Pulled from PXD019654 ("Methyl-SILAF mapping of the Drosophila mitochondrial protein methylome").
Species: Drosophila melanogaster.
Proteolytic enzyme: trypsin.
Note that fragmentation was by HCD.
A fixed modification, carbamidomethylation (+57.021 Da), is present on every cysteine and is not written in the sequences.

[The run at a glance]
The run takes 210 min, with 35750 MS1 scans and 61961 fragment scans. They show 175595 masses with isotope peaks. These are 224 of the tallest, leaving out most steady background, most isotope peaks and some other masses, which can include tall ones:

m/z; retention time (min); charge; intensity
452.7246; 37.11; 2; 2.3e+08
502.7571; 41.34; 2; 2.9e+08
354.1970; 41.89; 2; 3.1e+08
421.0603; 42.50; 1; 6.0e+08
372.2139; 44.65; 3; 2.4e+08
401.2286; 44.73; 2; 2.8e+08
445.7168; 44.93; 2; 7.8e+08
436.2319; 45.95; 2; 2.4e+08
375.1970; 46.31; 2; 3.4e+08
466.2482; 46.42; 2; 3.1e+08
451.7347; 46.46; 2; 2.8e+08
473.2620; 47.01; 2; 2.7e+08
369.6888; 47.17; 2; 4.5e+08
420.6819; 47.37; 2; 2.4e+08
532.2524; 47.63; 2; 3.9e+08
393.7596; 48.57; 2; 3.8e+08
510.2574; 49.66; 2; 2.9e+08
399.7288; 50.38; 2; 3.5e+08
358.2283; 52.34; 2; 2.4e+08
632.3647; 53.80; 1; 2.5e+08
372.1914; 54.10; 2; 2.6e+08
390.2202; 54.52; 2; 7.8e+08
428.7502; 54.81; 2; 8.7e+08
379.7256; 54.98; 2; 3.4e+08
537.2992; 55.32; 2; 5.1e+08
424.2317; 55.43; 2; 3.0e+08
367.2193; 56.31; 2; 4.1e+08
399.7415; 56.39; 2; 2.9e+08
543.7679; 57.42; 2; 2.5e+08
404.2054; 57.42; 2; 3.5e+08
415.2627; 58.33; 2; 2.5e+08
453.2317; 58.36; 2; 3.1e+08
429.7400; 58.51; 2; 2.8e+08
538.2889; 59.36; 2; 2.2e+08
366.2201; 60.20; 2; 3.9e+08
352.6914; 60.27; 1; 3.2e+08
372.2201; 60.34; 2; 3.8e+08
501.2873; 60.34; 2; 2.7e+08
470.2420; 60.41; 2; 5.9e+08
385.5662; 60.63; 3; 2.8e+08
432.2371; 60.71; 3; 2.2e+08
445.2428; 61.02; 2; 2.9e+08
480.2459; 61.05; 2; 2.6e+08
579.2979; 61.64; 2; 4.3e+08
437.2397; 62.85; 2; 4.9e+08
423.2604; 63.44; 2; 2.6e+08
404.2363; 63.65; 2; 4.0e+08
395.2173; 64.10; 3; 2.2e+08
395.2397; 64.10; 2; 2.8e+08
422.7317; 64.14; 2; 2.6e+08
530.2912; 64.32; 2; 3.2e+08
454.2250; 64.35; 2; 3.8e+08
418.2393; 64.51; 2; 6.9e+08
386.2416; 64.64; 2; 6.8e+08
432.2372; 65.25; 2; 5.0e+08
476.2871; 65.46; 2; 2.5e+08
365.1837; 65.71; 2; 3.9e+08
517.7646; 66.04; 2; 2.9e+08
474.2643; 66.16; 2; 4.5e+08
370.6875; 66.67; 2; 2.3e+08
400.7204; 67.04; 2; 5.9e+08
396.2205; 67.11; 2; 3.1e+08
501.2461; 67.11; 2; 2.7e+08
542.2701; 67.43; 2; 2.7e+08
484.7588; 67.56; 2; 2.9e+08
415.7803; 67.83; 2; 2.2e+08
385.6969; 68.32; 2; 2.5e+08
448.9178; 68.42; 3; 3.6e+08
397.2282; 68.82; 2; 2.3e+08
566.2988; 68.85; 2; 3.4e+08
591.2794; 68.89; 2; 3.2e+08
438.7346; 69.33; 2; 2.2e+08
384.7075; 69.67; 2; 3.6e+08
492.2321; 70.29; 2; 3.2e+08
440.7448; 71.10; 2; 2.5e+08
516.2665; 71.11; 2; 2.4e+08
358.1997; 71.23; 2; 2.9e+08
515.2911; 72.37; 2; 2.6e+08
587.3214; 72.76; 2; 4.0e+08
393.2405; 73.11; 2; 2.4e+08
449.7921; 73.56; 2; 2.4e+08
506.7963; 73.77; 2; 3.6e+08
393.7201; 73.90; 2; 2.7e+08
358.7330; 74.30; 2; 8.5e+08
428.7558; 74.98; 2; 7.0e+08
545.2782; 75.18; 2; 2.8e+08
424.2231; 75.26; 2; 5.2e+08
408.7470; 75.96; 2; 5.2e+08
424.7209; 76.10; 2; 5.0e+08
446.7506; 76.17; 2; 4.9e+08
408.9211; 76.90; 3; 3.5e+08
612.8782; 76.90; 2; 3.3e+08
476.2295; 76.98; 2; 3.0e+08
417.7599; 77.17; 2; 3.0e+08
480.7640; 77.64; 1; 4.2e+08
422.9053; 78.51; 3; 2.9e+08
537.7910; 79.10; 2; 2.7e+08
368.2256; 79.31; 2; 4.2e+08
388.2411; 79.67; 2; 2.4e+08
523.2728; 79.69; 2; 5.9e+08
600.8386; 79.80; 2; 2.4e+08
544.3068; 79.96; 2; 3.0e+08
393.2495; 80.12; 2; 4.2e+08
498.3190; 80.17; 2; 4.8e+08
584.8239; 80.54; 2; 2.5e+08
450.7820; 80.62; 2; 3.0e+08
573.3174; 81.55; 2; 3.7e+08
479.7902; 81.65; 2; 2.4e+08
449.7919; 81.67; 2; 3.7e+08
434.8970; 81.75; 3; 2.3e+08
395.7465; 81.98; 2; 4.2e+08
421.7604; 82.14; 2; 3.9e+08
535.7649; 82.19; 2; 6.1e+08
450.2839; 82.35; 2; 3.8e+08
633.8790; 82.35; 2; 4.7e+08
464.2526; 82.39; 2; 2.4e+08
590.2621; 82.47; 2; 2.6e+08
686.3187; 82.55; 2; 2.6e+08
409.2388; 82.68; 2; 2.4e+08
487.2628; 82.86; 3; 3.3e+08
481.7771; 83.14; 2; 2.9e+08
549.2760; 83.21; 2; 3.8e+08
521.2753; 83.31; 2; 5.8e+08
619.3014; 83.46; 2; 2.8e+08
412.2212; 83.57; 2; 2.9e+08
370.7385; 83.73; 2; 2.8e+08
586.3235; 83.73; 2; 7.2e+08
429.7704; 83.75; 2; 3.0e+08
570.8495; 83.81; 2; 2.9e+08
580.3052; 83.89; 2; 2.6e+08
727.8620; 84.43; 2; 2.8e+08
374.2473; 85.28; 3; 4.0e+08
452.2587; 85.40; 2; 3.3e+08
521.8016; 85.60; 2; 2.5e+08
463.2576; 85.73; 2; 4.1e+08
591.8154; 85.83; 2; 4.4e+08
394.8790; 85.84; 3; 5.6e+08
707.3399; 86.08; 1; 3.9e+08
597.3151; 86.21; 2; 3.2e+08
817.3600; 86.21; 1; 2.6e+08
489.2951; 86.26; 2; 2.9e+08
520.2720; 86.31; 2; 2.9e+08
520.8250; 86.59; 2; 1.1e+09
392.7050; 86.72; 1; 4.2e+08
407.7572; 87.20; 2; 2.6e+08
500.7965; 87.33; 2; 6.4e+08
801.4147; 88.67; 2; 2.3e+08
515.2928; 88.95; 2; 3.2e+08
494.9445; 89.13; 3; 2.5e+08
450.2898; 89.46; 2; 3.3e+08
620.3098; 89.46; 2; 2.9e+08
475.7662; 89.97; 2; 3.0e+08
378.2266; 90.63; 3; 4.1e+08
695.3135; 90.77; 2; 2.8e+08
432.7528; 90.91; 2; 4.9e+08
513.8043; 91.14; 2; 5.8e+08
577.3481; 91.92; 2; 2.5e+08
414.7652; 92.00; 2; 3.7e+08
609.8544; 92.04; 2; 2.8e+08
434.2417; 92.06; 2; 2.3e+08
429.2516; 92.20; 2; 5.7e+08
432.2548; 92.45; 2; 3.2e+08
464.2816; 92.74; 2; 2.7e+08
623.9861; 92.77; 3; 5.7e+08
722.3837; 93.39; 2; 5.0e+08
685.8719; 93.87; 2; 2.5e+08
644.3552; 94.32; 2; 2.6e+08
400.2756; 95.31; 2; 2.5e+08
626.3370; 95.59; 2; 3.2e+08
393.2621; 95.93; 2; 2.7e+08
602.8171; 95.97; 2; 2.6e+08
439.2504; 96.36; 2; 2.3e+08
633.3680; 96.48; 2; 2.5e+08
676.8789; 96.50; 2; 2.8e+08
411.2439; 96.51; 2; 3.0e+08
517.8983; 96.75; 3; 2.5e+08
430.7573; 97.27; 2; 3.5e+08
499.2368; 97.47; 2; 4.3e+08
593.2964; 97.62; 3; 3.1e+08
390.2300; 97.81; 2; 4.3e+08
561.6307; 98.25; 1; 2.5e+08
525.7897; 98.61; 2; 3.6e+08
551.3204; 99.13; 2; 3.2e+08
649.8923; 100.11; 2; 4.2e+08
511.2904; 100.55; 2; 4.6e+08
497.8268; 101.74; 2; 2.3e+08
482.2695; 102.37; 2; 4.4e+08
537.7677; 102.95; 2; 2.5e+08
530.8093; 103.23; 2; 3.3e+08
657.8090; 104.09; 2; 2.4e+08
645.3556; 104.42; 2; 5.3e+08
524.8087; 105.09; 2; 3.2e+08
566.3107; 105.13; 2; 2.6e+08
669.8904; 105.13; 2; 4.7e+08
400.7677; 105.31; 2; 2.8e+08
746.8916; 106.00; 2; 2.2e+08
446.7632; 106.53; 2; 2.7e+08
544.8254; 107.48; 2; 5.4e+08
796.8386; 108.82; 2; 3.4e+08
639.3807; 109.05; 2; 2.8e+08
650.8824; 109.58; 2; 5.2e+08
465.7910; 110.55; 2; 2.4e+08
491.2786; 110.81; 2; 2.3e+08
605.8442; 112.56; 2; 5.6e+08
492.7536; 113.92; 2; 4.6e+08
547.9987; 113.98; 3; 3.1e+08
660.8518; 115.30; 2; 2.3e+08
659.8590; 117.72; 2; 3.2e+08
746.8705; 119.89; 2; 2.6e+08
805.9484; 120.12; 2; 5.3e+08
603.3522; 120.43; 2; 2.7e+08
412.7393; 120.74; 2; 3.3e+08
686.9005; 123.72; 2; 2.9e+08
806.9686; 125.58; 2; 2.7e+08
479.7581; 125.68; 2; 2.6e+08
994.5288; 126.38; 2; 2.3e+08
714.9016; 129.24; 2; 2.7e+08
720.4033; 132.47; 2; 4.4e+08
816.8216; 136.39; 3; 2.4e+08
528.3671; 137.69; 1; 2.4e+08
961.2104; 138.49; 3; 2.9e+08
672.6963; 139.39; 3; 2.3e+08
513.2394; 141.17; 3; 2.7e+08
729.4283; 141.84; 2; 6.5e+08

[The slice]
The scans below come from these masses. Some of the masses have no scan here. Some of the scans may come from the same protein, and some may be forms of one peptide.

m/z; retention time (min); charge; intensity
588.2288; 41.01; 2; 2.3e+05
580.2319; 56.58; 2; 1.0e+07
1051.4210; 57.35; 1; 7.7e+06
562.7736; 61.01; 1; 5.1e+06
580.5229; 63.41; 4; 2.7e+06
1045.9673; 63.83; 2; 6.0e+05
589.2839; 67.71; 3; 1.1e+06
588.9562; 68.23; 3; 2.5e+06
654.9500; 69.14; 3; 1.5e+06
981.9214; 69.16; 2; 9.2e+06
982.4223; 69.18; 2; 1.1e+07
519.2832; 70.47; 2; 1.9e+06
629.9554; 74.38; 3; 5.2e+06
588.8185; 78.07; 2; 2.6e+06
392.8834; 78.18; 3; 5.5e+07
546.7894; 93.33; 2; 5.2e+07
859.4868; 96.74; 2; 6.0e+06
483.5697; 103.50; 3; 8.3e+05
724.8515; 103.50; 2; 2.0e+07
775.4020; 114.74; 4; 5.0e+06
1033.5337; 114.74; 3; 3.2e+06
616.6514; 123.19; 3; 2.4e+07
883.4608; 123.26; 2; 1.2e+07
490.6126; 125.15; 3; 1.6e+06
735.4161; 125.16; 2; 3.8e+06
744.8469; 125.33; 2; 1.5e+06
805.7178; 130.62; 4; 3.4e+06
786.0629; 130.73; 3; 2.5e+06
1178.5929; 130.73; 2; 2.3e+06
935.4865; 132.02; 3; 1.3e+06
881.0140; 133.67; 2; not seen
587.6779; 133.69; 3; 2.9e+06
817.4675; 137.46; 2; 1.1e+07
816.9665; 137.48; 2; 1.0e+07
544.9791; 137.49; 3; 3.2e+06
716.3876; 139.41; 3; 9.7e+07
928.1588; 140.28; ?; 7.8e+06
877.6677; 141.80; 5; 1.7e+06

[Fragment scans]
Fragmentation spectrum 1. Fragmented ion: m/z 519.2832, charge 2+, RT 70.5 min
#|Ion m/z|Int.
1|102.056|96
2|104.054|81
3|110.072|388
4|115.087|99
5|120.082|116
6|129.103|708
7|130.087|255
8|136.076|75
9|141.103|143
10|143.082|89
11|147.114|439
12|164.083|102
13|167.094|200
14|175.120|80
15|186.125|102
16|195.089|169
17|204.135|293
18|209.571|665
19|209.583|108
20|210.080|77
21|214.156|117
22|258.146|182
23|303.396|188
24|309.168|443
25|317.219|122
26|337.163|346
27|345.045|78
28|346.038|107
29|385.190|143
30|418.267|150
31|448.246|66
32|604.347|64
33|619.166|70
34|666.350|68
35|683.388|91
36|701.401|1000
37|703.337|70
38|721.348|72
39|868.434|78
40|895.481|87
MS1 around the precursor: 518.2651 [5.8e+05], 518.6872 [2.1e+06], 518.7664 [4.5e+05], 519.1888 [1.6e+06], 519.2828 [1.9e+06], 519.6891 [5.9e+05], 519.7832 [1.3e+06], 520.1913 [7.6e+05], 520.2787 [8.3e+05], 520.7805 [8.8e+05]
Ions assigned: 110.072: H immonium, 115.087: a2, 129.103: y1-H2O, 130.087: y1-NH3, 143.082: b2, 147.114: y1, 167.094: internal-GH-CO, 186.125: y2-H2O, 195.089: internal-GH, 204.135: y2, 309.168: a4, 317.219: y3, 337.163: b4, 385.190: internal-PWT, 418.267: y4, 448.246: y8 2+, 604.347: y5, 683.388: y6-H2O, 701.401: y6, 703.337: b7-H2O, 721.348: b7, 895.481: y8
Hits:
#1 AAGHPWTLGK: 0.99
From: oxaloacetate tautomerase (Q1EC44)

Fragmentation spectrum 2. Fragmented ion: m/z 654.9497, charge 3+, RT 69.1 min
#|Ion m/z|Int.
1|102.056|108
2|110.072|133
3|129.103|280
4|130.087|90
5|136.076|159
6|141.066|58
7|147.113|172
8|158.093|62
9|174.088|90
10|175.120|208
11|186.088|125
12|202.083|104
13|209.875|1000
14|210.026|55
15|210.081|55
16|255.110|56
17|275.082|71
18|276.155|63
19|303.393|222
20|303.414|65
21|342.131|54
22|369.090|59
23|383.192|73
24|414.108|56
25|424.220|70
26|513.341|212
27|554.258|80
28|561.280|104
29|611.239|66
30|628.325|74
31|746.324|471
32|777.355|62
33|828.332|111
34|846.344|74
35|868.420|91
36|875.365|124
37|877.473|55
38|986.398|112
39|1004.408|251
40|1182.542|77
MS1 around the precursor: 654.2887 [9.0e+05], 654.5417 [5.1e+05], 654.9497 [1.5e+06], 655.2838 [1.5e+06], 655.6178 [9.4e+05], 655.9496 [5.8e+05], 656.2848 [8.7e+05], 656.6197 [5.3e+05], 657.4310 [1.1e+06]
Ions assigned: 102.056: E immonium, 129.103: y1-H2O, 130.087: y1-NH3, 147.113: y1, 276.155: y2, 342.131: internal-PED, 383.192: b4-NH3, 554.258: b6-H2O, 746.324: y6, 828.332: b8-H2O, 846.344: b8, 875.365: y7, 986.398: y8-H2O, 1004.408: y8
Hits:
#1 QATVGDCNIEEPEDEEK: 0.90
From: Acyl-CoA binding protein 6, isoform A (Acbp6, Q9VS21)

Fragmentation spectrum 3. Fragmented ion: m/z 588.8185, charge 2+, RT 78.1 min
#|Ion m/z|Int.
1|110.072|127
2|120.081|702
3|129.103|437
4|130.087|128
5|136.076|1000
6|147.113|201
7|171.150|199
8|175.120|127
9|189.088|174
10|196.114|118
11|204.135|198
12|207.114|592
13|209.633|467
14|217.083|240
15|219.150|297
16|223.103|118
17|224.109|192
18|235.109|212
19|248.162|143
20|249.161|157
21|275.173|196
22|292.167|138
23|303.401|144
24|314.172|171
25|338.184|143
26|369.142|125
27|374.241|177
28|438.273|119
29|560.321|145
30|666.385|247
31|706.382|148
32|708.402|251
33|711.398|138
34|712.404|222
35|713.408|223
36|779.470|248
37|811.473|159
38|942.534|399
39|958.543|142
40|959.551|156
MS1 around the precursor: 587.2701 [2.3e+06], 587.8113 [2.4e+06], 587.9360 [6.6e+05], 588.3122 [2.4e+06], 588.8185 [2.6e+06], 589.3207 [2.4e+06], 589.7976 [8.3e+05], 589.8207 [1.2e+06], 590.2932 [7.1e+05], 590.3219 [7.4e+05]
Ions assigned: 129.103: y1-H2O, 130.087: y1-NH3, 136.076: Y immonium, 147.113: y1, 207.114: a2, 235.109: b2, 438.273: y3, 666.385: y5, 779.470: y6, 942.534: y7
Hits:
#1 AYYIEVYKK: 0.90
From: Acyl-CoA binding protein 6, isoform A (Acbp6, Q9VS21)

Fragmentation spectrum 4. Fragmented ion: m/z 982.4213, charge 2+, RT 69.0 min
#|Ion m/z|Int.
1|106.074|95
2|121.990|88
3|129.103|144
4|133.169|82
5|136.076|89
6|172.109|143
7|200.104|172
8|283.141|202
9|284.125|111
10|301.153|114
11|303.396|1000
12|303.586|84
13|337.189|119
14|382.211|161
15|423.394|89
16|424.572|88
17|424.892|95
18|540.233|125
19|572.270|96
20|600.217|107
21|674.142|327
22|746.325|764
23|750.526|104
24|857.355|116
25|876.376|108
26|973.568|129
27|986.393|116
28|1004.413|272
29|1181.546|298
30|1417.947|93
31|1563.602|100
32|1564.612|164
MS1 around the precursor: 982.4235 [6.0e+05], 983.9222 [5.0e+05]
Ions assigned: 129.103: y1-H2O, 172.109: a2, 200.104: b2, 283.141: b3-H2O, 284.125: b3-NH3, 301.153: b3, 382.211: b4-H2O, 572.270: b6, 600.217: internal-PEDEE, 746.325: y6, 857.355: y7-H2O, 986.393: y8-H2O, 1004.413: y8
Hits:
#1 QATVGDCNIEEPEDEEK selected as M+1: 0.85
From: Acyl-CoA binding protein 6, isoform A (Acbp6, Q9VS21)

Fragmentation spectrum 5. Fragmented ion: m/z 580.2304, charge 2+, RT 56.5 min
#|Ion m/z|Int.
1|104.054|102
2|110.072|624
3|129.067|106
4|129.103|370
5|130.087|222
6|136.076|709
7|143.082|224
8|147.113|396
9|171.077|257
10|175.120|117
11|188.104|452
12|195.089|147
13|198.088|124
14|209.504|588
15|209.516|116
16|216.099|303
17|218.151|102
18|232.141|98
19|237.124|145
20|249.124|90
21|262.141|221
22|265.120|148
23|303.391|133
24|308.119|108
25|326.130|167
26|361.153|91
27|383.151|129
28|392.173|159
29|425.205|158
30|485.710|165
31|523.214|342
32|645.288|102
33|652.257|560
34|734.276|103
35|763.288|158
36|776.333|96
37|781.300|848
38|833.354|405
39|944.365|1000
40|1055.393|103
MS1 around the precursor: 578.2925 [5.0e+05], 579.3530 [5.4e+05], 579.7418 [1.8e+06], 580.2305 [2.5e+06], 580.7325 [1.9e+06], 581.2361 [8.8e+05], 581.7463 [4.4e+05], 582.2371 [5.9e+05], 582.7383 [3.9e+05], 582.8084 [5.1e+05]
Ions assigned: 104.054: M immonium, 136.076: Y immonium, 175.120: y1, 188.104: a2, 198.088: b2-H2O, 216.099: b2, 232.141: y2, 237.124: internal-TY-CO, 265.120: internal-TY, 361.153: b3-H2O, 392.173: y3, 523.214: y4, 652.257: y5, 763.288: y6-H2O, 781.300: y6, 944.365: y7
Hits:
#1 NTYEEMCGR: 0.99
From: ATP-dependent Clp protease proteolytic subunit (CG5045, A0AN48)

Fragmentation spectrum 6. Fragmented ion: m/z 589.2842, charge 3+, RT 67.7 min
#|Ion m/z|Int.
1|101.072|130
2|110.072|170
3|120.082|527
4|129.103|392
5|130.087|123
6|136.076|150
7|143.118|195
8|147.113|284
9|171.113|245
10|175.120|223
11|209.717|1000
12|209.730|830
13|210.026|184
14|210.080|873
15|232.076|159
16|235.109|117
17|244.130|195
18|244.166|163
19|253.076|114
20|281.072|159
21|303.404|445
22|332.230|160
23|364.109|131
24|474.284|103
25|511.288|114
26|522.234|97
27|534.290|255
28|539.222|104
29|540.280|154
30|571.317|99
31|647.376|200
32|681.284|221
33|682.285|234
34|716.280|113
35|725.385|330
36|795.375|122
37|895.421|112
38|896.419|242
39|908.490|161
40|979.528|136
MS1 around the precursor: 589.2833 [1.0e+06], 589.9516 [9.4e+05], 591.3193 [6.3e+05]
Ions assigned: 101.072: Q immonium, 120.082: F immonium, 129.103: y1-H2O, 130.087: y1-NH3, 147.113: y1, 232.076: b2, 332.230: y3, 534.290: y5, 647.376: y6, 716.280: b6, 908.490: y8, 979.528: y9
Hits:
#1 ACQNQNAANFLSN[Deamidated]GKK: 0.98
From: oxaloacetate tautomerase (Q1EC44)

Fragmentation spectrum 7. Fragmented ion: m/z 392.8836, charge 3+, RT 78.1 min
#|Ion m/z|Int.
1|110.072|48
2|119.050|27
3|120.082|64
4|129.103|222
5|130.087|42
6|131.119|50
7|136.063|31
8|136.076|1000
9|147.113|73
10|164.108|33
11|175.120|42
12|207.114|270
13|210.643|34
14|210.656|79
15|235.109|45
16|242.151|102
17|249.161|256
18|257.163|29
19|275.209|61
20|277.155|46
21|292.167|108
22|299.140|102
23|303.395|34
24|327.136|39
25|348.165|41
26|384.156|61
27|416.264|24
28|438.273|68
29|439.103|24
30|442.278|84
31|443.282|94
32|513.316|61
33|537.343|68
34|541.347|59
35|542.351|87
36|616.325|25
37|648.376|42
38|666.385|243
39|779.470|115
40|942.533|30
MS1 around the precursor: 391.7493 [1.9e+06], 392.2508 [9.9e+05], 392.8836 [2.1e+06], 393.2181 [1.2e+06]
Same neutral mass as scan 3, in a different charge state and at about the same time. Shared peaks include scan 3's b2, y1, y3, y5, y6 and y7.
Ions assigned: 129.103: y1-H2O, 130.087: y1-NH3, 136.076: Y immonium, 147.113: y1, 207.114: a2, 235.109: b2, 249.161: internal-YI-CO, 275.209: y2, 277.155: internal-YI, 292.167: internal-YK, 299.140: internal-YY-CO, 327.136: internal-YY, 438.273: y3, 537.343: y4, 648.376: y5-H2O, 666.385: y5, 779.470: y6, 942.533: y7
Hits:
#1 AYYIEVYKK: 0.99
From: Acyl-CoA binding protein 6, isoform A (Acbp6, Q9VS21)

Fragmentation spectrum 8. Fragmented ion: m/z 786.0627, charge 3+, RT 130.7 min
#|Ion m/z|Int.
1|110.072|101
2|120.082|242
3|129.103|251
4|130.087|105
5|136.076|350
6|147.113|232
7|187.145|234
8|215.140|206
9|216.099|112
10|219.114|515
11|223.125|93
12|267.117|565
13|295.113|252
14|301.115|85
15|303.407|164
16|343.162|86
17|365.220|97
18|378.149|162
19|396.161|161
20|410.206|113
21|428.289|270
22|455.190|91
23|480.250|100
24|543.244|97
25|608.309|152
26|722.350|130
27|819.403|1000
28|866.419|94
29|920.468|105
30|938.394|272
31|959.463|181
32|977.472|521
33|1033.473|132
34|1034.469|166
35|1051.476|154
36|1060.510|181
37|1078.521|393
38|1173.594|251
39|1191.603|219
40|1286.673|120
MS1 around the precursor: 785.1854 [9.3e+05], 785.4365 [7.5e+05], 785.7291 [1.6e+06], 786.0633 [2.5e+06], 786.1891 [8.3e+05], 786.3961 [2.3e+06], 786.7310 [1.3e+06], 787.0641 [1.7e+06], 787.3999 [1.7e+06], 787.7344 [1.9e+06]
Ions assigned: 120.082: F immonium, 129.103: y1-H2O, 130.087: y1-NH3, 136.076: Y immonium, 147.113: y1, 187.145: internal-TL-CO, 215.140: internal-TL, 219.114: internal-AF, 267.117: a2, 295.113: b2, 301.115: internal-AND, 343.162: internal-NDL, 365.220: y3, 378.149: b3-H2O, 396.161: b3, 410.206: y8 2+, 455.190: internal-PNGAD, 480.250: y4, 608.309: y6, 722.350: y7, 819.403: y8, 938.394: b8, 959.463: y10-H2O, 977.472: y10, 1033.473: b9-H2O, 1034.469: b9-H2O isotope, 1051.476: b9, 1060.510: y11-H2O, 1078.521: y11, 1173.594: y12-H2O, 1191.603: y12, 1286.673: y13-H2O
Hits:
#1 YMTLEANDLILTGTPNGADAFK selected as M+1: 0.99
From: oxaloacetate tautomerase (Q1EC44)

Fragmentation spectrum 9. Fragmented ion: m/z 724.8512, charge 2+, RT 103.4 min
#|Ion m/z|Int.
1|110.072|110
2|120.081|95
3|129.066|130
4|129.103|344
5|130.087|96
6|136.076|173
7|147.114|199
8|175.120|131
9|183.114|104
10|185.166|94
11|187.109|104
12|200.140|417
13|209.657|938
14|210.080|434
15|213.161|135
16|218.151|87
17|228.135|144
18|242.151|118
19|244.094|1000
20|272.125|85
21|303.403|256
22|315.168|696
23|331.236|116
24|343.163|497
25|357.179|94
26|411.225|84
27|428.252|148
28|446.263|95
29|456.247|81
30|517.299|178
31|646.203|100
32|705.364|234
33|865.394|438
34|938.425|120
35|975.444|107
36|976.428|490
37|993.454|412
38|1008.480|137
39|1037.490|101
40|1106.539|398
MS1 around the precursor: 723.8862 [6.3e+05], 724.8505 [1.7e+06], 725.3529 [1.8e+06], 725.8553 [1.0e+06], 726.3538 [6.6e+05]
Ions assigned: 129.066: b2, 129.103: y1-H2O, 130.087: y1-NH3, 147.114: y1, 185.166: internal-VI-CO, 200.140: y2-H2O, 213.161: internal-VI, 218.151: y2, 242.151: internal-IQ, 244.094: b3, 272.125: internal-GDV, 315.168: a4, 331.236: y3, 343.163: b4, 428.252: y4-H2O, 446.263: y4, 456.247: b5, 517.299: y5, 705.364: y7, 865.394: y8, 975.444: y9-H2O, 976.428: y9-NH3, 993.454: y9, 1106.539: y10
Hits:
#1 AGDVIQCGMADLAK: 0.99
From: oxaloacetate tautomerase (Q1EC44)

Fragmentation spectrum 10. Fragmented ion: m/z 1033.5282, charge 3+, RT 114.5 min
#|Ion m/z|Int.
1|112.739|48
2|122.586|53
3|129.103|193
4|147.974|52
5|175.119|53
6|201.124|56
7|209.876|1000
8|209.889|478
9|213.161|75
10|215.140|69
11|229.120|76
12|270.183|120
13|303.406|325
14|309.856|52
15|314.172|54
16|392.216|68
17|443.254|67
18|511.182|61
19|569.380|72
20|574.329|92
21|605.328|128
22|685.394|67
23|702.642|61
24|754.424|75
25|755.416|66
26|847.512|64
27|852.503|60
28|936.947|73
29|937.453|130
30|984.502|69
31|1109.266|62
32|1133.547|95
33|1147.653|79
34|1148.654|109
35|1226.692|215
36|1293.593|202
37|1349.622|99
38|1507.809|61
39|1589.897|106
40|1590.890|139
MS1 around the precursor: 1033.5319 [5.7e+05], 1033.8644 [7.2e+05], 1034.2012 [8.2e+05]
Ions assigned: 129.103: y1-H2O, 213.161: b2, 270.183: b3, 392.216: y4, 605.328: y7, 847.512: b8, 936.947: y20 2+, 937.453: y20 2+ isotope, 1133.547: y13, 1226.692: b11, 1349.622: y15
Hits:
#1 VLGIIDHVLEHPPETVSETGPASDGGVTSGK: 0.90
From: ATP-dependent Clp protease proteolytic subunit (CG5045, A0AN48)

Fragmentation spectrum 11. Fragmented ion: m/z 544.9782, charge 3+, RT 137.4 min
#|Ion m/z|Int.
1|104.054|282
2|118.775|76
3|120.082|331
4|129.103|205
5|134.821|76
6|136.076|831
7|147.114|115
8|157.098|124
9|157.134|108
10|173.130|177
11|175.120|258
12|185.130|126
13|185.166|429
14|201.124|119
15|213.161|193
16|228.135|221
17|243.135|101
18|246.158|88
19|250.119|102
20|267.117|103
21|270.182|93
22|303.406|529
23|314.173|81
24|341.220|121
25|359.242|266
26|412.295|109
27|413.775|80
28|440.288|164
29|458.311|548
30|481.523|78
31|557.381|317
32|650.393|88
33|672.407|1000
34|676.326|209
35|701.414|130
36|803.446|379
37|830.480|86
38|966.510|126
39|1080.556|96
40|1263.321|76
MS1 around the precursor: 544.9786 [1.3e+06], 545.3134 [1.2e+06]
Ions assigned: 104.054: M immonium, 129.103: internal-VG-CO, 136.076: Y immonium, 157.098: internal-VG, 157.134: internal-AL-CO, 175.120: y1, 185.130: internal-AL, 185.166: a2, 213.161: b2, 228.135: internal-LN, 246.158: y2, 270.182: b3, 314.173: internal-DVV, 341.220: internal-GVAL, 359.242: y3, 412.295: a5, 440.288: b5, 458.311: y4, 557.381: y5, 650.393: b7-NH3, 672.407: y6, 803.446: y7, 830.480: b8, 966.510: y8, 1080.556: y9
Hits:
#1 IVGVALNYMDVVLAR: 0.99
From: oxaloacetate tautomerase (Q1EC44)

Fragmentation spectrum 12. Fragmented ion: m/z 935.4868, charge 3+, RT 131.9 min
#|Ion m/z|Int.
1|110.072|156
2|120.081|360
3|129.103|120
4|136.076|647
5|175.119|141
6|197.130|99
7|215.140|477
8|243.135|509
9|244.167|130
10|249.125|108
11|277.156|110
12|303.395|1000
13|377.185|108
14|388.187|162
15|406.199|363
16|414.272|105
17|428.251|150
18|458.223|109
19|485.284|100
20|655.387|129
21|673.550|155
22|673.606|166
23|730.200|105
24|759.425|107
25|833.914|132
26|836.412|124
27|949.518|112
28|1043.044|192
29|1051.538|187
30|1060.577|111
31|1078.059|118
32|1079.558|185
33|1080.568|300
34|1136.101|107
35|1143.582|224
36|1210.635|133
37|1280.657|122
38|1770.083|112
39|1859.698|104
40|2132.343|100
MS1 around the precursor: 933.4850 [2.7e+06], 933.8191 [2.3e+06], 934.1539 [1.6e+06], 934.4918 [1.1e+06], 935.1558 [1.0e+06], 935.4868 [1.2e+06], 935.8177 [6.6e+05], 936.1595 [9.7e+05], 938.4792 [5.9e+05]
Ions assigned: nothing assigned
Hits: unidentified

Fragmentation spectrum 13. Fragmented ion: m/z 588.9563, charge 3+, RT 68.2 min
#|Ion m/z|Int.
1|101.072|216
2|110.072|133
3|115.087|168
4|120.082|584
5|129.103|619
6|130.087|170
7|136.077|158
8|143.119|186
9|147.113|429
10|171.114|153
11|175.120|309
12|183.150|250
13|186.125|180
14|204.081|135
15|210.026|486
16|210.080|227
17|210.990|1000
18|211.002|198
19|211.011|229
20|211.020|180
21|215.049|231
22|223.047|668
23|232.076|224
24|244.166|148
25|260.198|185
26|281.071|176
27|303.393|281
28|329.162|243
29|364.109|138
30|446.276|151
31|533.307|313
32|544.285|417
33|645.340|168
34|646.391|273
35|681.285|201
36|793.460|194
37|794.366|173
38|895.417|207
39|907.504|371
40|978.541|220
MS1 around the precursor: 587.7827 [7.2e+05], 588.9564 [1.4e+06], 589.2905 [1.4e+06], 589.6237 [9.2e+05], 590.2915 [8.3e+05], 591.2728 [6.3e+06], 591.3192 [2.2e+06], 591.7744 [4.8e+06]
Compared with scan 6, this peptide measures about 0.98 Da lighter. Recurring here: that scan's b2 and y1. Shifted by that mass: that scan's y5 to 533.307, y6 to 646.391, y8 to 907.504, y9 to 978.541.
Ions assigned: 101.072: Q immonium, 120.082: F immonium, 129.103: y1-H2O, 130.087: y1-NH3, 147.113: y1, 204.081: a2, 232.076: b2, 446.276: y4, 533.307: y5, 646.391: y6, 793.460: y7, 907.504: y8, 978.541: y9
Hits:
#1 ACQNQNAANFLSNGKK: 0.99
From: oxaloacetate tautomerase (Q1EC44)

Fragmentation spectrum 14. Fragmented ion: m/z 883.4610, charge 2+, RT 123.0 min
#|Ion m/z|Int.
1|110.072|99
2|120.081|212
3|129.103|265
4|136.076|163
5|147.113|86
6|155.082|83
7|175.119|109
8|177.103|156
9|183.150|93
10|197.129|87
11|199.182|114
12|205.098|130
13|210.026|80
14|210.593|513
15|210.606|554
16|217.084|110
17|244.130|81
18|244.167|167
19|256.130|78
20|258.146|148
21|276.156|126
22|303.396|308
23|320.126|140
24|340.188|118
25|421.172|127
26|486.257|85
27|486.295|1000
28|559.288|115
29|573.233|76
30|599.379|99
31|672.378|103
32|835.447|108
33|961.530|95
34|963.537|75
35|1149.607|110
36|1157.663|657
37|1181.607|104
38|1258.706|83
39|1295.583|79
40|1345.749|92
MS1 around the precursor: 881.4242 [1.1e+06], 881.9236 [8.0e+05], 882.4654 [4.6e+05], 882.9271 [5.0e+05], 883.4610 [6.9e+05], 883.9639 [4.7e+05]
Ions assigned: 120.081: F immonium, 129.103: y1-H2O, 147.113: y1, 177.103: a2, 197.129: internal-PV, 205.098: b2, 217.084: internal-DT, 258.146: y2-H2O, 276.156: y2, 320.126: b3, 340.188: internal-PIE, 421.172: b4, 486.295: y4, 559.288: internal-PVSQF, 599.379: y5, 672.378: internal-PVSQFI, 1157.663: y10, 1258.706: y11, 1345.749: y12
Hits:
#1 GFDTSTPVSQFIPIEK: 0.99
From: oxaloacetate tautomerase (Q1EC44)

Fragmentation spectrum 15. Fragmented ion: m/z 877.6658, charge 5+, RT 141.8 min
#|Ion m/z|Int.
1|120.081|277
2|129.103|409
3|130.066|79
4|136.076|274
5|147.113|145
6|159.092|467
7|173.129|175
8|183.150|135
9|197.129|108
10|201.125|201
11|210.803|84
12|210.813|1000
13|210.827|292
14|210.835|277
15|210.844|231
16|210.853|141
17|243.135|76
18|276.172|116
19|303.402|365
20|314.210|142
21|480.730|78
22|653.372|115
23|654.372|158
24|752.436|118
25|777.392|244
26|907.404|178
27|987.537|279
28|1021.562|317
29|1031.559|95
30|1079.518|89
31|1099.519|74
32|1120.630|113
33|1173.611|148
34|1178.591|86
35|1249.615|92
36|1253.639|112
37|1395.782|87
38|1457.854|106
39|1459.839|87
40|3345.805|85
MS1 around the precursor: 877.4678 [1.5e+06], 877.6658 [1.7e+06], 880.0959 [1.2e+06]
Ions assigned: 120.081: F immonium, 129.103: y1-H2O, 136.076: Y immonium, 147.113: y1, 159.092: W immonium, 173.129: a2, 201.125: b2, 314.210: internal-LTV, 777.392: b7, 987.537: b9, 1021.562: y9, 1120.630: y10, 1173.611: b10
Hits:
#1 VTDPHNLPLWLTVN[Deamidated]GDLKQNGCTADLIFKVPDIISYVSK selected as M+2: 0.30
#2 VTDPHNLPLWLTVNGDLKQN[Deamidated]GCTADLIFKVPDIISYVSK selected as M+2: 0.25
From: oxaloacetate tautomerase (Q1EC44), if the peptide is right

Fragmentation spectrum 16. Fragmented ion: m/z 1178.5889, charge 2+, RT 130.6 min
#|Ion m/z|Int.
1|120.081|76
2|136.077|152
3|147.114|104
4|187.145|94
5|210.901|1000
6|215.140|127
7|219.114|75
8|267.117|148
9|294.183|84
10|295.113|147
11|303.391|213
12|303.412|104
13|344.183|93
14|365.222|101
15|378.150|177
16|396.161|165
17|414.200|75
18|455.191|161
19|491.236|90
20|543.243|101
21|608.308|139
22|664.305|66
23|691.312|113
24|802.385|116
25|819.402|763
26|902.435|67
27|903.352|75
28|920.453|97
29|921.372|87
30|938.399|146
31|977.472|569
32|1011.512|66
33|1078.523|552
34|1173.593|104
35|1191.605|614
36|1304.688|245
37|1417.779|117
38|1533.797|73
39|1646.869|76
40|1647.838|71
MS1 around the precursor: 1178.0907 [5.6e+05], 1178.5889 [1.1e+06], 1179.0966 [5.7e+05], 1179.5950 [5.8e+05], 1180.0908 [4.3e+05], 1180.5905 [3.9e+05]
Ions assigned: 120.081: F immonium, 136.077: Y immonium, 147.114: y1, 187.145: internal-TL-CO, 215.140: internal-TL, 219.114: internal-AF, 267.117: a2, 294.183: y2, 295.113: b2, 344.183: internal-TLE, 365.222: y3, 378.150: b3-H2O, 396.161: b3, 414.200: internal-ANDL, 455.191: internal-PNGAD, 491.236: b4-H2O, 608.308: y6, 691.312: b6-H2O, 802.385: y8-NH3, 819.402: y8, 902.435: y9-H2O, 920.453: y9, 921.372: b8-NH3, 938.399: b8, 977.472: y10, 1078.523: y11, 1173.593: y12-H2O, 1191.605: y12, 1304.688: y13, 1417.779: y14
Hits:
#1 YMTLEANDLILTGTPNGADAFK selected as M+1: 0.99
From: oxaloacetate tautomerase (Q1EC44)

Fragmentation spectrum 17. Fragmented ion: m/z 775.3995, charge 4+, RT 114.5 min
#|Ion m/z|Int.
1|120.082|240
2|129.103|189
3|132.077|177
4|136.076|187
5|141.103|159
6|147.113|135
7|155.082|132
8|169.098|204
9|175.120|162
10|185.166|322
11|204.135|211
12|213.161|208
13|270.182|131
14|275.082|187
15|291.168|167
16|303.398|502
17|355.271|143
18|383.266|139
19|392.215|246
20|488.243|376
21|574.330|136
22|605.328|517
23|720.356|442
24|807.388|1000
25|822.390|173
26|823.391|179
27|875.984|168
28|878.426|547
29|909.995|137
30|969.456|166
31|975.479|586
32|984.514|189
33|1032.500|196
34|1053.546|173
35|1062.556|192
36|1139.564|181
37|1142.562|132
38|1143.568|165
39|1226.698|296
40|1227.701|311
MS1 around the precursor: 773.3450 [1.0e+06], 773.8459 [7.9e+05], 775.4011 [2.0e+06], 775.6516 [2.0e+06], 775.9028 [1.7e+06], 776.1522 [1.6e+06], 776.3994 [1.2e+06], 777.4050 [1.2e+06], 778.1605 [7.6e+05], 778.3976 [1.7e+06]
Same neutral mass as scan 10, in a different charge state and at about the same time. Shared peaks include that scan's b2, b3, b11, y4 and y7.
Ions assigned: 129.103: y1-H2O, 141.103: internal-PA-CO, 147.113: y1, 155.082: internal-GP, 169.098: internal-PA, 185.166: a2, 204.135: y2, 213.161: b2, 270.182: b3, 291.168: y3, 355.271: a4, 383.266: b4, 392.215: y4, 488.243: y11 2+, 605.328: y7, 720.356: y8, 807.388: y9, 878.426: y10, 909.995: b17-H2O 2+, 975.479: y11, 1032.500: y12, 1053.546: b20-H2O 2+, 1062.556: b20 2+, 1226.698: b11, 1227.701: b11 isotope
Hits:
#1 VLGIIDHVLEHPPETVSETGPASDGGVTSGK: 0.90
From: ATP-dependent Clp protease proteolytic subunit (CG5045, A0AN48)

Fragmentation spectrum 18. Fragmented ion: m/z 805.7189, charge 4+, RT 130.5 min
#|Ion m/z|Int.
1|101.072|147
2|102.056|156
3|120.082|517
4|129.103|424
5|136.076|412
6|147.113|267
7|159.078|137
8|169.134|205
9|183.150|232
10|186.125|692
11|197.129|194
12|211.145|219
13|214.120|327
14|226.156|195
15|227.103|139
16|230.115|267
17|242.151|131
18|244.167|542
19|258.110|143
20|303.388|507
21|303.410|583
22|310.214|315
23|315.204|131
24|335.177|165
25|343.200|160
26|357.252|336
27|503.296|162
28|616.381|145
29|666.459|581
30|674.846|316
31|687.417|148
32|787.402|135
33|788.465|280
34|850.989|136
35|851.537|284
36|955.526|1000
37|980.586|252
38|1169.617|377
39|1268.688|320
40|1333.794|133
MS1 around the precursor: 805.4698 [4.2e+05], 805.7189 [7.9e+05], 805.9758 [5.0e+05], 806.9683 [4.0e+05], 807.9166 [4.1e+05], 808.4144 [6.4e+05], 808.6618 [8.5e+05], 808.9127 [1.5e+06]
Ions assigned: 101.072: Q immonium, 102.056: E immonium, 120.082: F immonium, 129.103: y1-H2O, 136.076: Y immonium, 147.113: y1, 186.125: a2, 214.120: b2, 226.156: y2-H2O, 244.167: y2, 310.214: internal-PLV, 357.252: y3, 666.459: y6, 851.537: y8, 980.586: y9, 1333.794: b12
Hits:
#1 NVPVPKEPLVFLKPTSSYLQEGQPIVLPK selected as M+2: 0.90
From: oxaloacetate tautomerase (Q1EC44)

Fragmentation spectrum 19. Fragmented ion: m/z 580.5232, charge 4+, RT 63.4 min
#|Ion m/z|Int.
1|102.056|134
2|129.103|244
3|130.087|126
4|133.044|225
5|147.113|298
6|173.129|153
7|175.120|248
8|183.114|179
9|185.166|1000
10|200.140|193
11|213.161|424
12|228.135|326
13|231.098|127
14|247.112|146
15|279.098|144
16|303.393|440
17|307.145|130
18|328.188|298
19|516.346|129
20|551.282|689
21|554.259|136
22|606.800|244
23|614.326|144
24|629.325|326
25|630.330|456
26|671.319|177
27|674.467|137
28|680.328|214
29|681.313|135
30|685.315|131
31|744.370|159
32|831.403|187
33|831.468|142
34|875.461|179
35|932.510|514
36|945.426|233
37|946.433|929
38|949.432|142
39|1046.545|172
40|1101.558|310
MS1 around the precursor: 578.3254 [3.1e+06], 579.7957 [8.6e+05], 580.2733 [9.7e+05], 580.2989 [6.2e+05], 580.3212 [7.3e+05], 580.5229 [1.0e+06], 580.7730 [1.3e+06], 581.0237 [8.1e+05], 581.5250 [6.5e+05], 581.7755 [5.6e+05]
Ions assigned: 102.056: E immonium, 133.044: C(cam) immonium, 175.120: y1, 551.282: y9 2+, 554.259: b6-H2O, 606.800: y10-H2O 2+, 671.319: y11-H2O 2+, 680.328: y11 2+, 875.461: y7, 1101.558: y9
Hits:
#1 QATVGDCNIEEPEDEEKKAR selected as M+1: 0.60
From: Acyl-CoA binding protein 6, isoform A (Acbp6, Q9VS21), if the peptide is right

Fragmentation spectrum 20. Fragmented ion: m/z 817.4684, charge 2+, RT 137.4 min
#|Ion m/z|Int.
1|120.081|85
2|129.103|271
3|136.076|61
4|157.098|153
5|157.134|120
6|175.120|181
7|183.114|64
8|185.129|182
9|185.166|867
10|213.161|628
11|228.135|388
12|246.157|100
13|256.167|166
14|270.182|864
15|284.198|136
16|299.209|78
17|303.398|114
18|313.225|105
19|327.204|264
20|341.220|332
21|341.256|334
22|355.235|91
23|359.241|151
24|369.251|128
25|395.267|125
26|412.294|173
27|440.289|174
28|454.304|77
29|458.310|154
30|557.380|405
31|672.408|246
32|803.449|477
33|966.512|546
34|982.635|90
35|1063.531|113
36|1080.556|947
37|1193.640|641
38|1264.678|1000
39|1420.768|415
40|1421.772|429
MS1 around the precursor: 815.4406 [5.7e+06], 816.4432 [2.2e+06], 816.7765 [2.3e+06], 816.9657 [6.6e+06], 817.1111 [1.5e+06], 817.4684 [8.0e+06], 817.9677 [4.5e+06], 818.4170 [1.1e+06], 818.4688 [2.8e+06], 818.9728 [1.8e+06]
Ions assigned: 129.103: internal-VG-CO, 136.076: Y immonium, 157.098: internal-VG, 157.134: internal-AL-CO, 175.120: y1, 185.129: internal-AL, 185.166: a2, 213.161: b2, 228.135: internal-LN, 246.157: y2, 256.167: internal-VGV, 270.182: b3, 284.198: internal-VAL, 327.204: internal-VGVA, 341.220: internal-GVAL, 341.256: a4, 359.241: y3, 369.251: b4, 412.294: a5, 440.289: b5, 458.310: y4, 557.380: y5, 672.408: y6, 803.449: y7, 966.512: y8, 1063.531: y9-NH3, 1080.556: y9, 1193.640: y10, 1264.678: y11, 1420.768: y13, 1421.772: y13 isotope
Hits:
#1 IVGVALNYMDVVLAR selected as M+1: 0.99
From: oxaloacetate tautomerase (Q1EC44)

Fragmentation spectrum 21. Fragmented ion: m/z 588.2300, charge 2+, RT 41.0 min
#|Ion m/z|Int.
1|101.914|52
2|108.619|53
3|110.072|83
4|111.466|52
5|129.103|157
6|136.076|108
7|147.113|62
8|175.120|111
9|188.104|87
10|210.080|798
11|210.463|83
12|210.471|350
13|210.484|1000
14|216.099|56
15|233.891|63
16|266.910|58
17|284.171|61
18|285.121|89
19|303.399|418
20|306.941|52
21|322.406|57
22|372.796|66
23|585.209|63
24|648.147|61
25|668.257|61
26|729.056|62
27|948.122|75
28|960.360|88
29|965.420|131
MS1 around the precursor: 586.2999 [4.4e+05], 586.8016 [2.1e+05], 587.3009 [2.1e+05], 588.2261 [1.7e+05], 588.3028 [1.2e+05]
Compared with scan 5, this peptide measures about 16.00 Da heavier. The peaks in common include that scan's b2 and y1. Shifted by that mass: scan 5's y5 to 668.257, y7 to 960.360.
Ions assigned: 136.076: Y immonium, 175.120: y1, 188.104: a2, 216.099: b2, 668.257: y5, 960.360: y7
Hits:
#1 NTYEEM[Oxidation]CGR: 0.90
From: ATP-dependent Clp protease proteolytic subunit (CG5045, A0AN48)

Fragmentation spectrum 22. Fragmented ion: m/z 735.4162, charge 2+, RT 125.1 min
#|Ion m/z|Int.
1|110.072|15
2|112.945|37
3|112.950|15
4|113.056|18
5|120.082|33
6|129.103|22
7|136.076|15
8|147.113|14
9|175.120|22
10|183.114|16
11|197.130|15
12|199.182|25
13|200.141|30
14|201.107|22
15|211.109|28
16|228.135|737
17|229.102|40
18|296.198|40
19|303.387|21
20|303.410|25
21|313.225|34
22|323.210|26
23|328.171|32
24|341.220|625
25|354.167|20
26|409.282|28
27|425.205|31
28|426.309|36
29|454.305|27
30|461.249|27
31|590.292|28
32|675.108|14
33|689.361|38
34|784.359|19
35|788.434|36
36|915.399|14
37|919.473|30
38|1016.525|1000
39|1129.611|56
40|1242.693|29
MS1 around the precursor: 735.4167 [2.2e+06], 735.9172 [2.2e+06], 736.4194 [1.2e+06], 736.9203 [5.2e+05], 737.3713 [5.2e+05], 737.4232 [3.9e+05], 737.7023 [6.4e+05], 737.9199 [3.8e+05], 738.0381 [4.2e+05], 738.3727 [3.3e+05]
Ions assigned: 175.120: y1, 200.141: a2, 201.107: internal-PM-CO, 211.109: b2-NH3, 228.135: b2, 229.102: internal-PM, 313.225: a3, 323.210: b3-H2O, 328.171: internal-PMV, 341.220: b3, 426.309: a4, 454.305: b4, 461.249: y4, 590.292: y5, 689.361: y6, 788.434: y7, 919.473: y8, 1016.525: y9, 1129.611: y10, 1242.693: y11
Hits:
#1 INLIPMVVEQTGR: 0.99
From: ATP-dependent Clp protease proteolytic subunit (CG5045, A0AN48)

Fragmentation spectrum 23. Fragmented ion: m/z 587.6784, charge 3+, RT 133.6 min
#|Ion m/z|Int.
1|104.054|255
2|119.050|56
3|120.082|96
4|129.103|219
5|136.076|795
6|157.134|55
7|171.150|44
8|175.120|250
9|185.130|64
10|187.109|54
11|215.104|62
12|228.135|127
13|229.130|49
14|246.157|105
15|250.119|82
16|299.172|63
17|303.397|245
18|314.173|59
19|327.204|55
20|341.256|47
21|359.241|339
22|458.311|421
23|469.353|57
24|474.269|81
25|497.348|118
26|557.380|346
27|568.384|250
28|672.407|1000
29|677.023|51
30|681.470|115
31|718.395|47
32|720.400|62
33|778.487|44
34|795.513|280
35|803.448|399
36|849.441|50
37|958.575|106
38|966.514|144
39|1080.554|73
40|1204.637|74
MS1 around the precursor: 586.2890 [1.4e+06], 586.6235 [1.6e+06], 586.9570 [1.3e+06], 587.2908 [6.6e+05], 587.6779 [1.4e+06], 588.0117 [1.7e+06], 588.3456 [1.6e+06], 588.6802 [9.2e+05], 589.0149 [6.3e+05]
Against scan 11, the neutral mass is about 128.10 Da heavier. Recurring here: that scan's y2, y3, y4, y5, y6, y7, y8 and y9. Moved by the same mass: scan 11's b2 to 341.256 (b3 here), b5 to 568.384 (b6 here), b8 to 958.575 (b9 here).
Ions assigned: 104.054: M immonium, 136.076: Y immonium, 157.134: internal-AL-CO, 175.120: y1, 185.130: internal-AL, 187.109: internal-DV-CO, 215.104: internal-DV, 228.135: internal-LN, 229.130: y2-NH3, 246.157: y2, 299.172: internal-ALN, 314.173: internal-DVV, 327.204: internal-VGVA, 341.256: b3, 359.241: y3, 458.311: y4, 469.353: a5, 497.348: b5, 557.380: y5, 568.384: b6, 672.407: y6, 681.470: b7, 778.487: b8-NH3, 795.513: b8, 803.448: y7, 958.575: b9, 966.514: y8, 1080.554: y9, 1204.637: b11
Hits:
#1 KIVGVALNYMDVVLAR: 0.99
From: oxaloacetate tautomerase (Q1EC44)

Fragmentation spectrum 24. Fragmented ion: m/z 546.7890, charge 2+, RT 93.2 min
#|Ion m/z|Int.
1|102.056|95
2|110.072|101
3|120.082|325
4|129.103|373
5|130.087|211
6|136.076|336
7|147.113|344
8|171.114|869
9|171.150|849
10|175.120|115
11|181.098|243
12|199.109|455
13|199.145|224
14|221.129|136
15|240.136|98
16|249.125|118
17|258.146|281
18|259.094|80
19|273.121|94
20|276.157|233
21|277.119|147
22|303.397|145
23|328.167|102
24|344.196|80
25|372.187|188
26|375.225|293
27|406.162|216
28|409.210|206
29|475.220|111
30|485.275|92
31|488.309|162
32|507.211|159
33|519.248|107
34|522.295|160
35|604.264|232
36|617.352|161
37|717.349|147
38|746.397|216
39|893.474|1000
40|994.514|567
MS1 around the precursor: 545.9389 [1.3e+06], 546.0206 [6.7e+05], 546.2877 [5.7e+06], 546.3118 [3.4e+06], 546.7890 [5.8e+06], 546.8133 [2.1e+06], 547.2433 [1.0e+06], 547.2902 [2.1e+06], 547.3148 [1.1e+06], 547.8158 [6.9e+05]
Ions assigned: 102.056: E immonium, 120.082: F immonium, 129.103: y1-H2O, 130.087: y1-NH3, 147.113: y1, 171.114: a2, 181.098: b2-H2O, 199.109: b2, 221.129: internal-TF-CO, 249.125: internal-TF, 258.146: y2-H2O, 259.094: internal-EE, 276.157: y2, 277.119: internal-FE, 328.167: b3-H2O, 375.225: y3, 406.162: internal-FEE, 475.220: b4, 488.309: y4, 507.211: internal-TFEE, 519.248: internal-FEEI, 604.264: b5, 617.352: y5, 717.349: b6, 746.397: y6, 893.474: y7, 994.514: y8
Hits:
#1 PTFEEIVEK selected as M+1: 0.99
From: Acyl-CoA binding protein 6, isoform A (Acbp6, Q9VS21)

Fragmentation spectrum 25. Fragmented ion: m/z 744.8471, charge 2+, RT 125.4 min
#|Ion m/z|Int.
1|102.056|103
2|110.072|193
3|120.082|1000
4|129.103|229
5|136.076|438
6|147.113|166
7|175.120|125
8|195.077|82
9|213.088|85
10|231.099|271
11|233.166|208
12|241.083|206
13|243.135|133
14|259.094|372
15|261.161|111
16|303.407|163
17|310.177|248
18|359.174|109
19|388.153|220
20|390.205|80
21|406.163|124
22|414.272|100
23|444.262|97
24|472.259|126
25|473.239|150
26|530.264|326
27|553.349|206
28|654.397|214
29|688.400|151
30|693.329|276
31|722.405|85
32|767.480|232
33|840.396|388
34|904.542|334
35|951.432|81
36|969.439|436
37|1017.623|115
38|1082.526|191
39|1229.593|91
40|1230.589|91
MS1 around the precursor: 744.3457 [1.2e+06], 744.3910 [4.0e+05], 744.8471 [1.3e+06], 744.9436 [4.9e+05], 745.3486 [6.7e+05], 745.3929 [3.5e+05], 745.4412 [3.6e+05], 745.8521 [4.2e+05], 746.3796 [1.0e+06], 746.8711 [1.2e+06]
Ions assigned: 102.056: a1, 120.082: F immonium, 129.103: y1-H2O, 136.076: Y immonium, 147.113: y1, 231.099: a2, 233.166: internal-FL-CO, 241.083: b2-H2O, 243.135: internal-LE, 259.094: b2, 261.161: internal-FL, 310.177: y2, 388.153: b3-H2O, 390.205: internal-EFL, 406.163: b3, 473.239: y3, 530.264: y4, 693.329: y5, 840.396: y6, 951.432: y7-H2O, 969.439: y7, 1082.526: y8, 1229.593: y9, 1230.589: y9 isotope
Hits:
#1 EEFLEFYGYYK selected as M+1: 0.99
From: Acyl-CoA binding protein 6, isoform A (Acbp6, Q9VS21)

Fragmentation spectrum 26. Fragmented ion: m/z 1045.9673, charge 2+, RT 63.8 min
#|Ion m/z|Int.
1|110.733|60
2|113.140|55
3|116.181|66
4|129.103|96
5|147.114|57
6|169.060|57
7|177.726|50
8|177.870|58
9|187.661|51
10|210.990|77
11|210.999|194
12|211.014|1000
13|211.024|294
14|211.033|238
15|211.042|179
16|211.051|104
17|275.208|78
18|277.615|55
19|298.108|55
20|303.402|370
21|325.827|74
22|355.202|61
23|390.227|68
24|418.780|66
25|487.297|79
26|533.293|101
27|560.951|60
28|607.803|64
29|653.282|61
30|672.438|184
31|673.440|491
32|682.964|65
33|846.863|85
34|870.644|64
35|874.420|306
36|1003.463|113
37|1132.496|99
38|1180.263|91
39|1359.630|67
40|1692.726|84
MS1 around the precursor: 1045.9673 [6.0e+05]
Against scan 2, this peptide measures about 128.09 Da heavier. Recurring here: scan 2's y1. Moved by the same mass: scan 2's y6 to 874.420 (y7 here), y7 to 1003.463 (y8 here), y8 to 1132.496 (y9 here).
Ions assigned: 129.103: y1-H2O, 147.114: y1, 275.208: y2, 533.293: y4, 874.420: y7, 1003.463: y8, 1132.496: y9, 1359.630: y11
Hits:
#1 QATVGDCNIEEPEDEEKK: 0.90
From: Acyl-CoA binding protein 6, isoform A (Acbp6, Q9VS21)

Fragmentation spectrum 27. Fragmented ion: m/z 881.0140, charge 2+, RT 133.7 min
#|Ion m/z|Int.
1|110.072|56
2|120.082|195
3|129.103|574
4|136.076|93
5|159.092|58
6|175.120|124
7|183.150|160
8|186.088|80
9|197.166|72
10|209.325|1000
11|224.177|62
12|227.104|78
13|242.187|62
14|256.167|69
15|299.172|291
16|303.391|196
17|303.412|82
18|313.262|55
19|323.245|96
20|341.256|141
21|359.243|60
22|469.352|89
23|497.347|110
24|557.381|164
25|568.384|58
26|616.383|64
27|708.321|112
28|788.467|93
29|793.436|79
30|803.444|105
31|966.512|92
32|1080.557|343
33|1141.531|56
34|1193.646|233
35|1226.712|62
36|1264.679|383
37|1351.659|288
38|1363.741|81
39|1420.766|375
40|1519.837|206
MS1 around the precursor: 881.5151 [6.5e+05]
Same neutral mass as scan 23, at another charge and at about the same time. Recurring here: that scan's b5, b6, y1, y3, y5, y7, y8 and y9.
Ions assigned: 136.076: Y immonium, 175.120: y1, 224.177: b2-H2O, 242.187: b2, 256.167: internal-VGV, 299.172: internal-ALN, 313.262: a3, 323.245: b3-H2O, 341.256: b3, 359.243: y3, 469.352: a5, 497.347: b5, 557.381: y5, 568.384: b6, 803.444: y7, 966.512: y8, 1080.557: y9, 1193.646: y10, 1264.679: y11, 1363.741: y12, 1420.766: y13, 1519.837: y14
Hits:
#1 KIVGVALNYMDVVLAR: 0.99
From: oxaloacetate tautomerase (Q1EC44)

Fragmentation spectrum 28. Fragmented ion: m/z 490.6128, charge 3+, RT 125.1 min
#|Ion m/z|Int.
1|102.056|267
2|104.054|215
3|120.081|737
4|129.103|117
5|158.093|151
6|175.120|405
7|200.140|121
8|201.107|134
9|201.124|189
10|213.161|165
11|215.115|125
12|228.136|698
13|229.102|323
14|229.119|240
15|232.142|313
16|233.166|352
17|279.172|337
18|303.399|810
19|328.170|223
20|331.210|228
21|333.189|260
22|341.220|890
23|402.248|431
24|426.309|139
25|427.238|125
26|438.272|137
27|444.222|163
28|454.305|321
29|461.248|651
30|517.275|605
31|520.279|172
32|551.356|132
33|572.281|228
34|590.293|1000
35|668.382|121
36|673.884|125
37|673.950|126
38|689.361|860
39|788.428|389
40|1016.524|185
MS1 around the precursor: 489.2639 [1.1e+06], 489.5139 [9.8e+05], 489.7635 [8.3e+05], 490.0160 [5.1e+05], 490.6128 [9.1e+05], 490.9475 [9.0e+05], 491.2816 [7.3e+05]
Same neutral mass as scan 22, at another charge and at about the same time. Recurring here: that scan's b3, b4, y1, y4, y5, y6, y7 and y9.
Ions assigned: 102.056: E immonium, 104.054: M immonium, 158.093: y1-NH3, 175.120: y1, 200.140: a2, 201.107: internal-PM-CO, 201.124: internal-VE-CO, 215.115: y2-NH3, 228.136: b2, 229.102: internal-PM, 229.119: internal-VE, 232.142: y2, 328.170: internal-PMV, 333.189: y3, 341.220: b3, 426.309: a4, 427.238: internal-PMVV, 438.272: internal-NLIP, 444.222: y4-NH3, 454.305: b4, 461.248: y4, 551.356: b5, 572.281: y5-H2O, 590.293: y5, 689.361: y6, 788.428: y7, 1016.524: y9
Hits:
#1 INLIPMVVEQTGR: 0.99
From: ATP-dependent Clp protease proteolytic subunit (CG5045, A0AN48)

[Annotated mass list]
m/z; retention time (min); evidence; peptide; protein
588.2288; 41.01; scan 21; NTYEEM[Oxidation]CGR; ATP-dependent Clp protease proteolytic subunit (A0AN48)
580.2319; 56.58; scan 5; NTYEEMCGR; ATP-dependent Clp protease proteolytic subunit (A0AN48)
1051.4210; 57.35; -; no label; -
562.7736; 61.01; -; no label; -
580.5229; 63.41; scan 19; QATVGDCNIEEPEDEEKKAR selected as M+1 (uncertain); Acbp6, if the peptide is right
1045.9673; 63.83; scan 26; QATVGDCNIEEPEDEEKK; Acbp6
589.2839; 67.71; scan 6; ACQNQNAANFLSN[Deamidated]GKK; oxaloacetate tautomerase (Q1EC44)
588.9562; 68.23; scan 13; ACQNQNAANFLSNGKK; oxaloacetate tautomerase (Q1EC44)
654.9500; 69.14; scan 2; QATVGDCNIEEPEDEEK; Acbp6
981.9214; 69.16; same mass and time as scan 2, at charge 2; QATVGDCNIEEPEDEEK; Acbp6
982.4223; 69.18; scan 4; QATVGDCNIEEPEDEEK selected as M+1; Acbp6
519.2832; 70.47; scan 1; AAGHPWTLGK; oxaloacetate tautomerase (Q1EC44)
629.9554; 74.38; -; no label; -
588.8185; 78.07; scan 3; AYYIEVYKK; Acbp6
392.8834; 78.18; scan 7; AYYIEVYKK; Acbp6
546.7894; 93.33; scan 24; PTFEEIVEK selected as M+1; Acbp6
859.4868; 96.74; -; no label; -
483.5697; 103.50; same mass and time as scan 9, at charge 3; AGDVIQCGMADLAK; oxaloacetate tautomerase (Q1EC44)
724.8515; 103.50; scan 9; AGDVIQCGMADLAK; oxaloacetate tautomerase (Q1EC44)
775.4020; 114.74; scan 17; VLGIIDHVLEHPPETVSETGPASDGGVTSGK; ATP-dependent Clp protease proteolytic subunit (A0AN48)
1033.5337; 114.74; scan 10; VLGIIDHVLEHPPETVSETGPASDGGVTSGK; ATP-dependent Clp protease proteolytic subunit (A0AN48)
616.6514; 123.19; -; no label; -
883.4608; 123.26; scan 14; GFDTSTPVSQFIPIEK; oxaloacetate tautomerase (Q1EC44)
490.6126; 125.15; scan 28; INLIPMVVEQTGR; ATP-dependent Clp protease proteolytic subunit (A0AN48)
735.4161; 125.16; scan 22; INLIPMVVEQTGR; ATP-dependent Clp protease proteolytic subunit (A0AN48)
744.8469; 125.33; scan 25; EEFLEFYGYYK selected as M+1; Acbp6
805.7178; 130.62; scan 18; NVPVPKEPLVFLKPTSSYLQEGQPIVLPK selected as M+2; oxaloacetate tautomerase (Q1EC44)
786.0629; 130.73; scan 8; YMTLEANDLILTGTPNGADAFK selected as M+1; oxaloacetate tautomerase (Q1EC44)
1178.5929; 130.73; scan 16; YMTLEANDLILTGTPNGADAFK selected as M+1; oxaloacetate tautomerase (Q1EC44)
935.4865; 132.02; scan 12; no label; -
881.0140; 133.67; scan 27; KIVGVALNYMDVVLAR; oxaloacetate tautomerase (Q1EC44)
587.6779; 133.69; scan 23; KIVGVALNYMDVVLAR; oxaloacetate tautomerase (Q1EC44)
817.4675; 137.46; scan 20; IVGVALNYMDVVLAR selected as M+1; oxaloacetate tautomerase (Q1EC44)
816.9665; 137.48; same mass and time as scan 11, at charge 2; IVGVALNYMDVVLAR; oxaloacetate tautomerase (Q1EC44)
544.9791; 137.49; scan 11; IVGVALNYMDVVLAR; oxaloacetate tautomerase (Q1EC44)
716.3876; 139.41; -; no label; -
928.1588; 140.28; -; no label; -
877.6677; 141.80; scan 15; VTDPHNLPLWLTVN[Deamidated]GDLKQNGCTADLIFKVPDIISYVSK selected as M+2 (only a guess); oxaloacetate tautomerase (Q1EC44), if the peptide is right

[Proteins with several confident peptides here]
- Scans 1, 6, 8, 9, 11, 13, 14, 16, 18, 20, 23 and 27: 8 peptides of oxaloacetate tautomerase (Q1EC44). These scans cover residues 18-77, 128-153 and 193-228 of its 236 residues. Scan 15 may belong here too.
- Scans 2, 3, 4, 7, 24, 25 and 26: 5 peptides of Acyl-CoA binding protein 6, isoform A (Acbp6, Q9VS21). These scans cover residues 2-10, 21-49 and 68-76 of its 82 residues. Scan 19 may belong here too.
- Scans 5, 10, 17, 21, 22 and 28: 3 peptides of ATP-dependent Clp protease proteolytic subunit (CG5045, A0AN48). These scans cover residues 27-39, 186-194 and 208-238 of its 253 residues.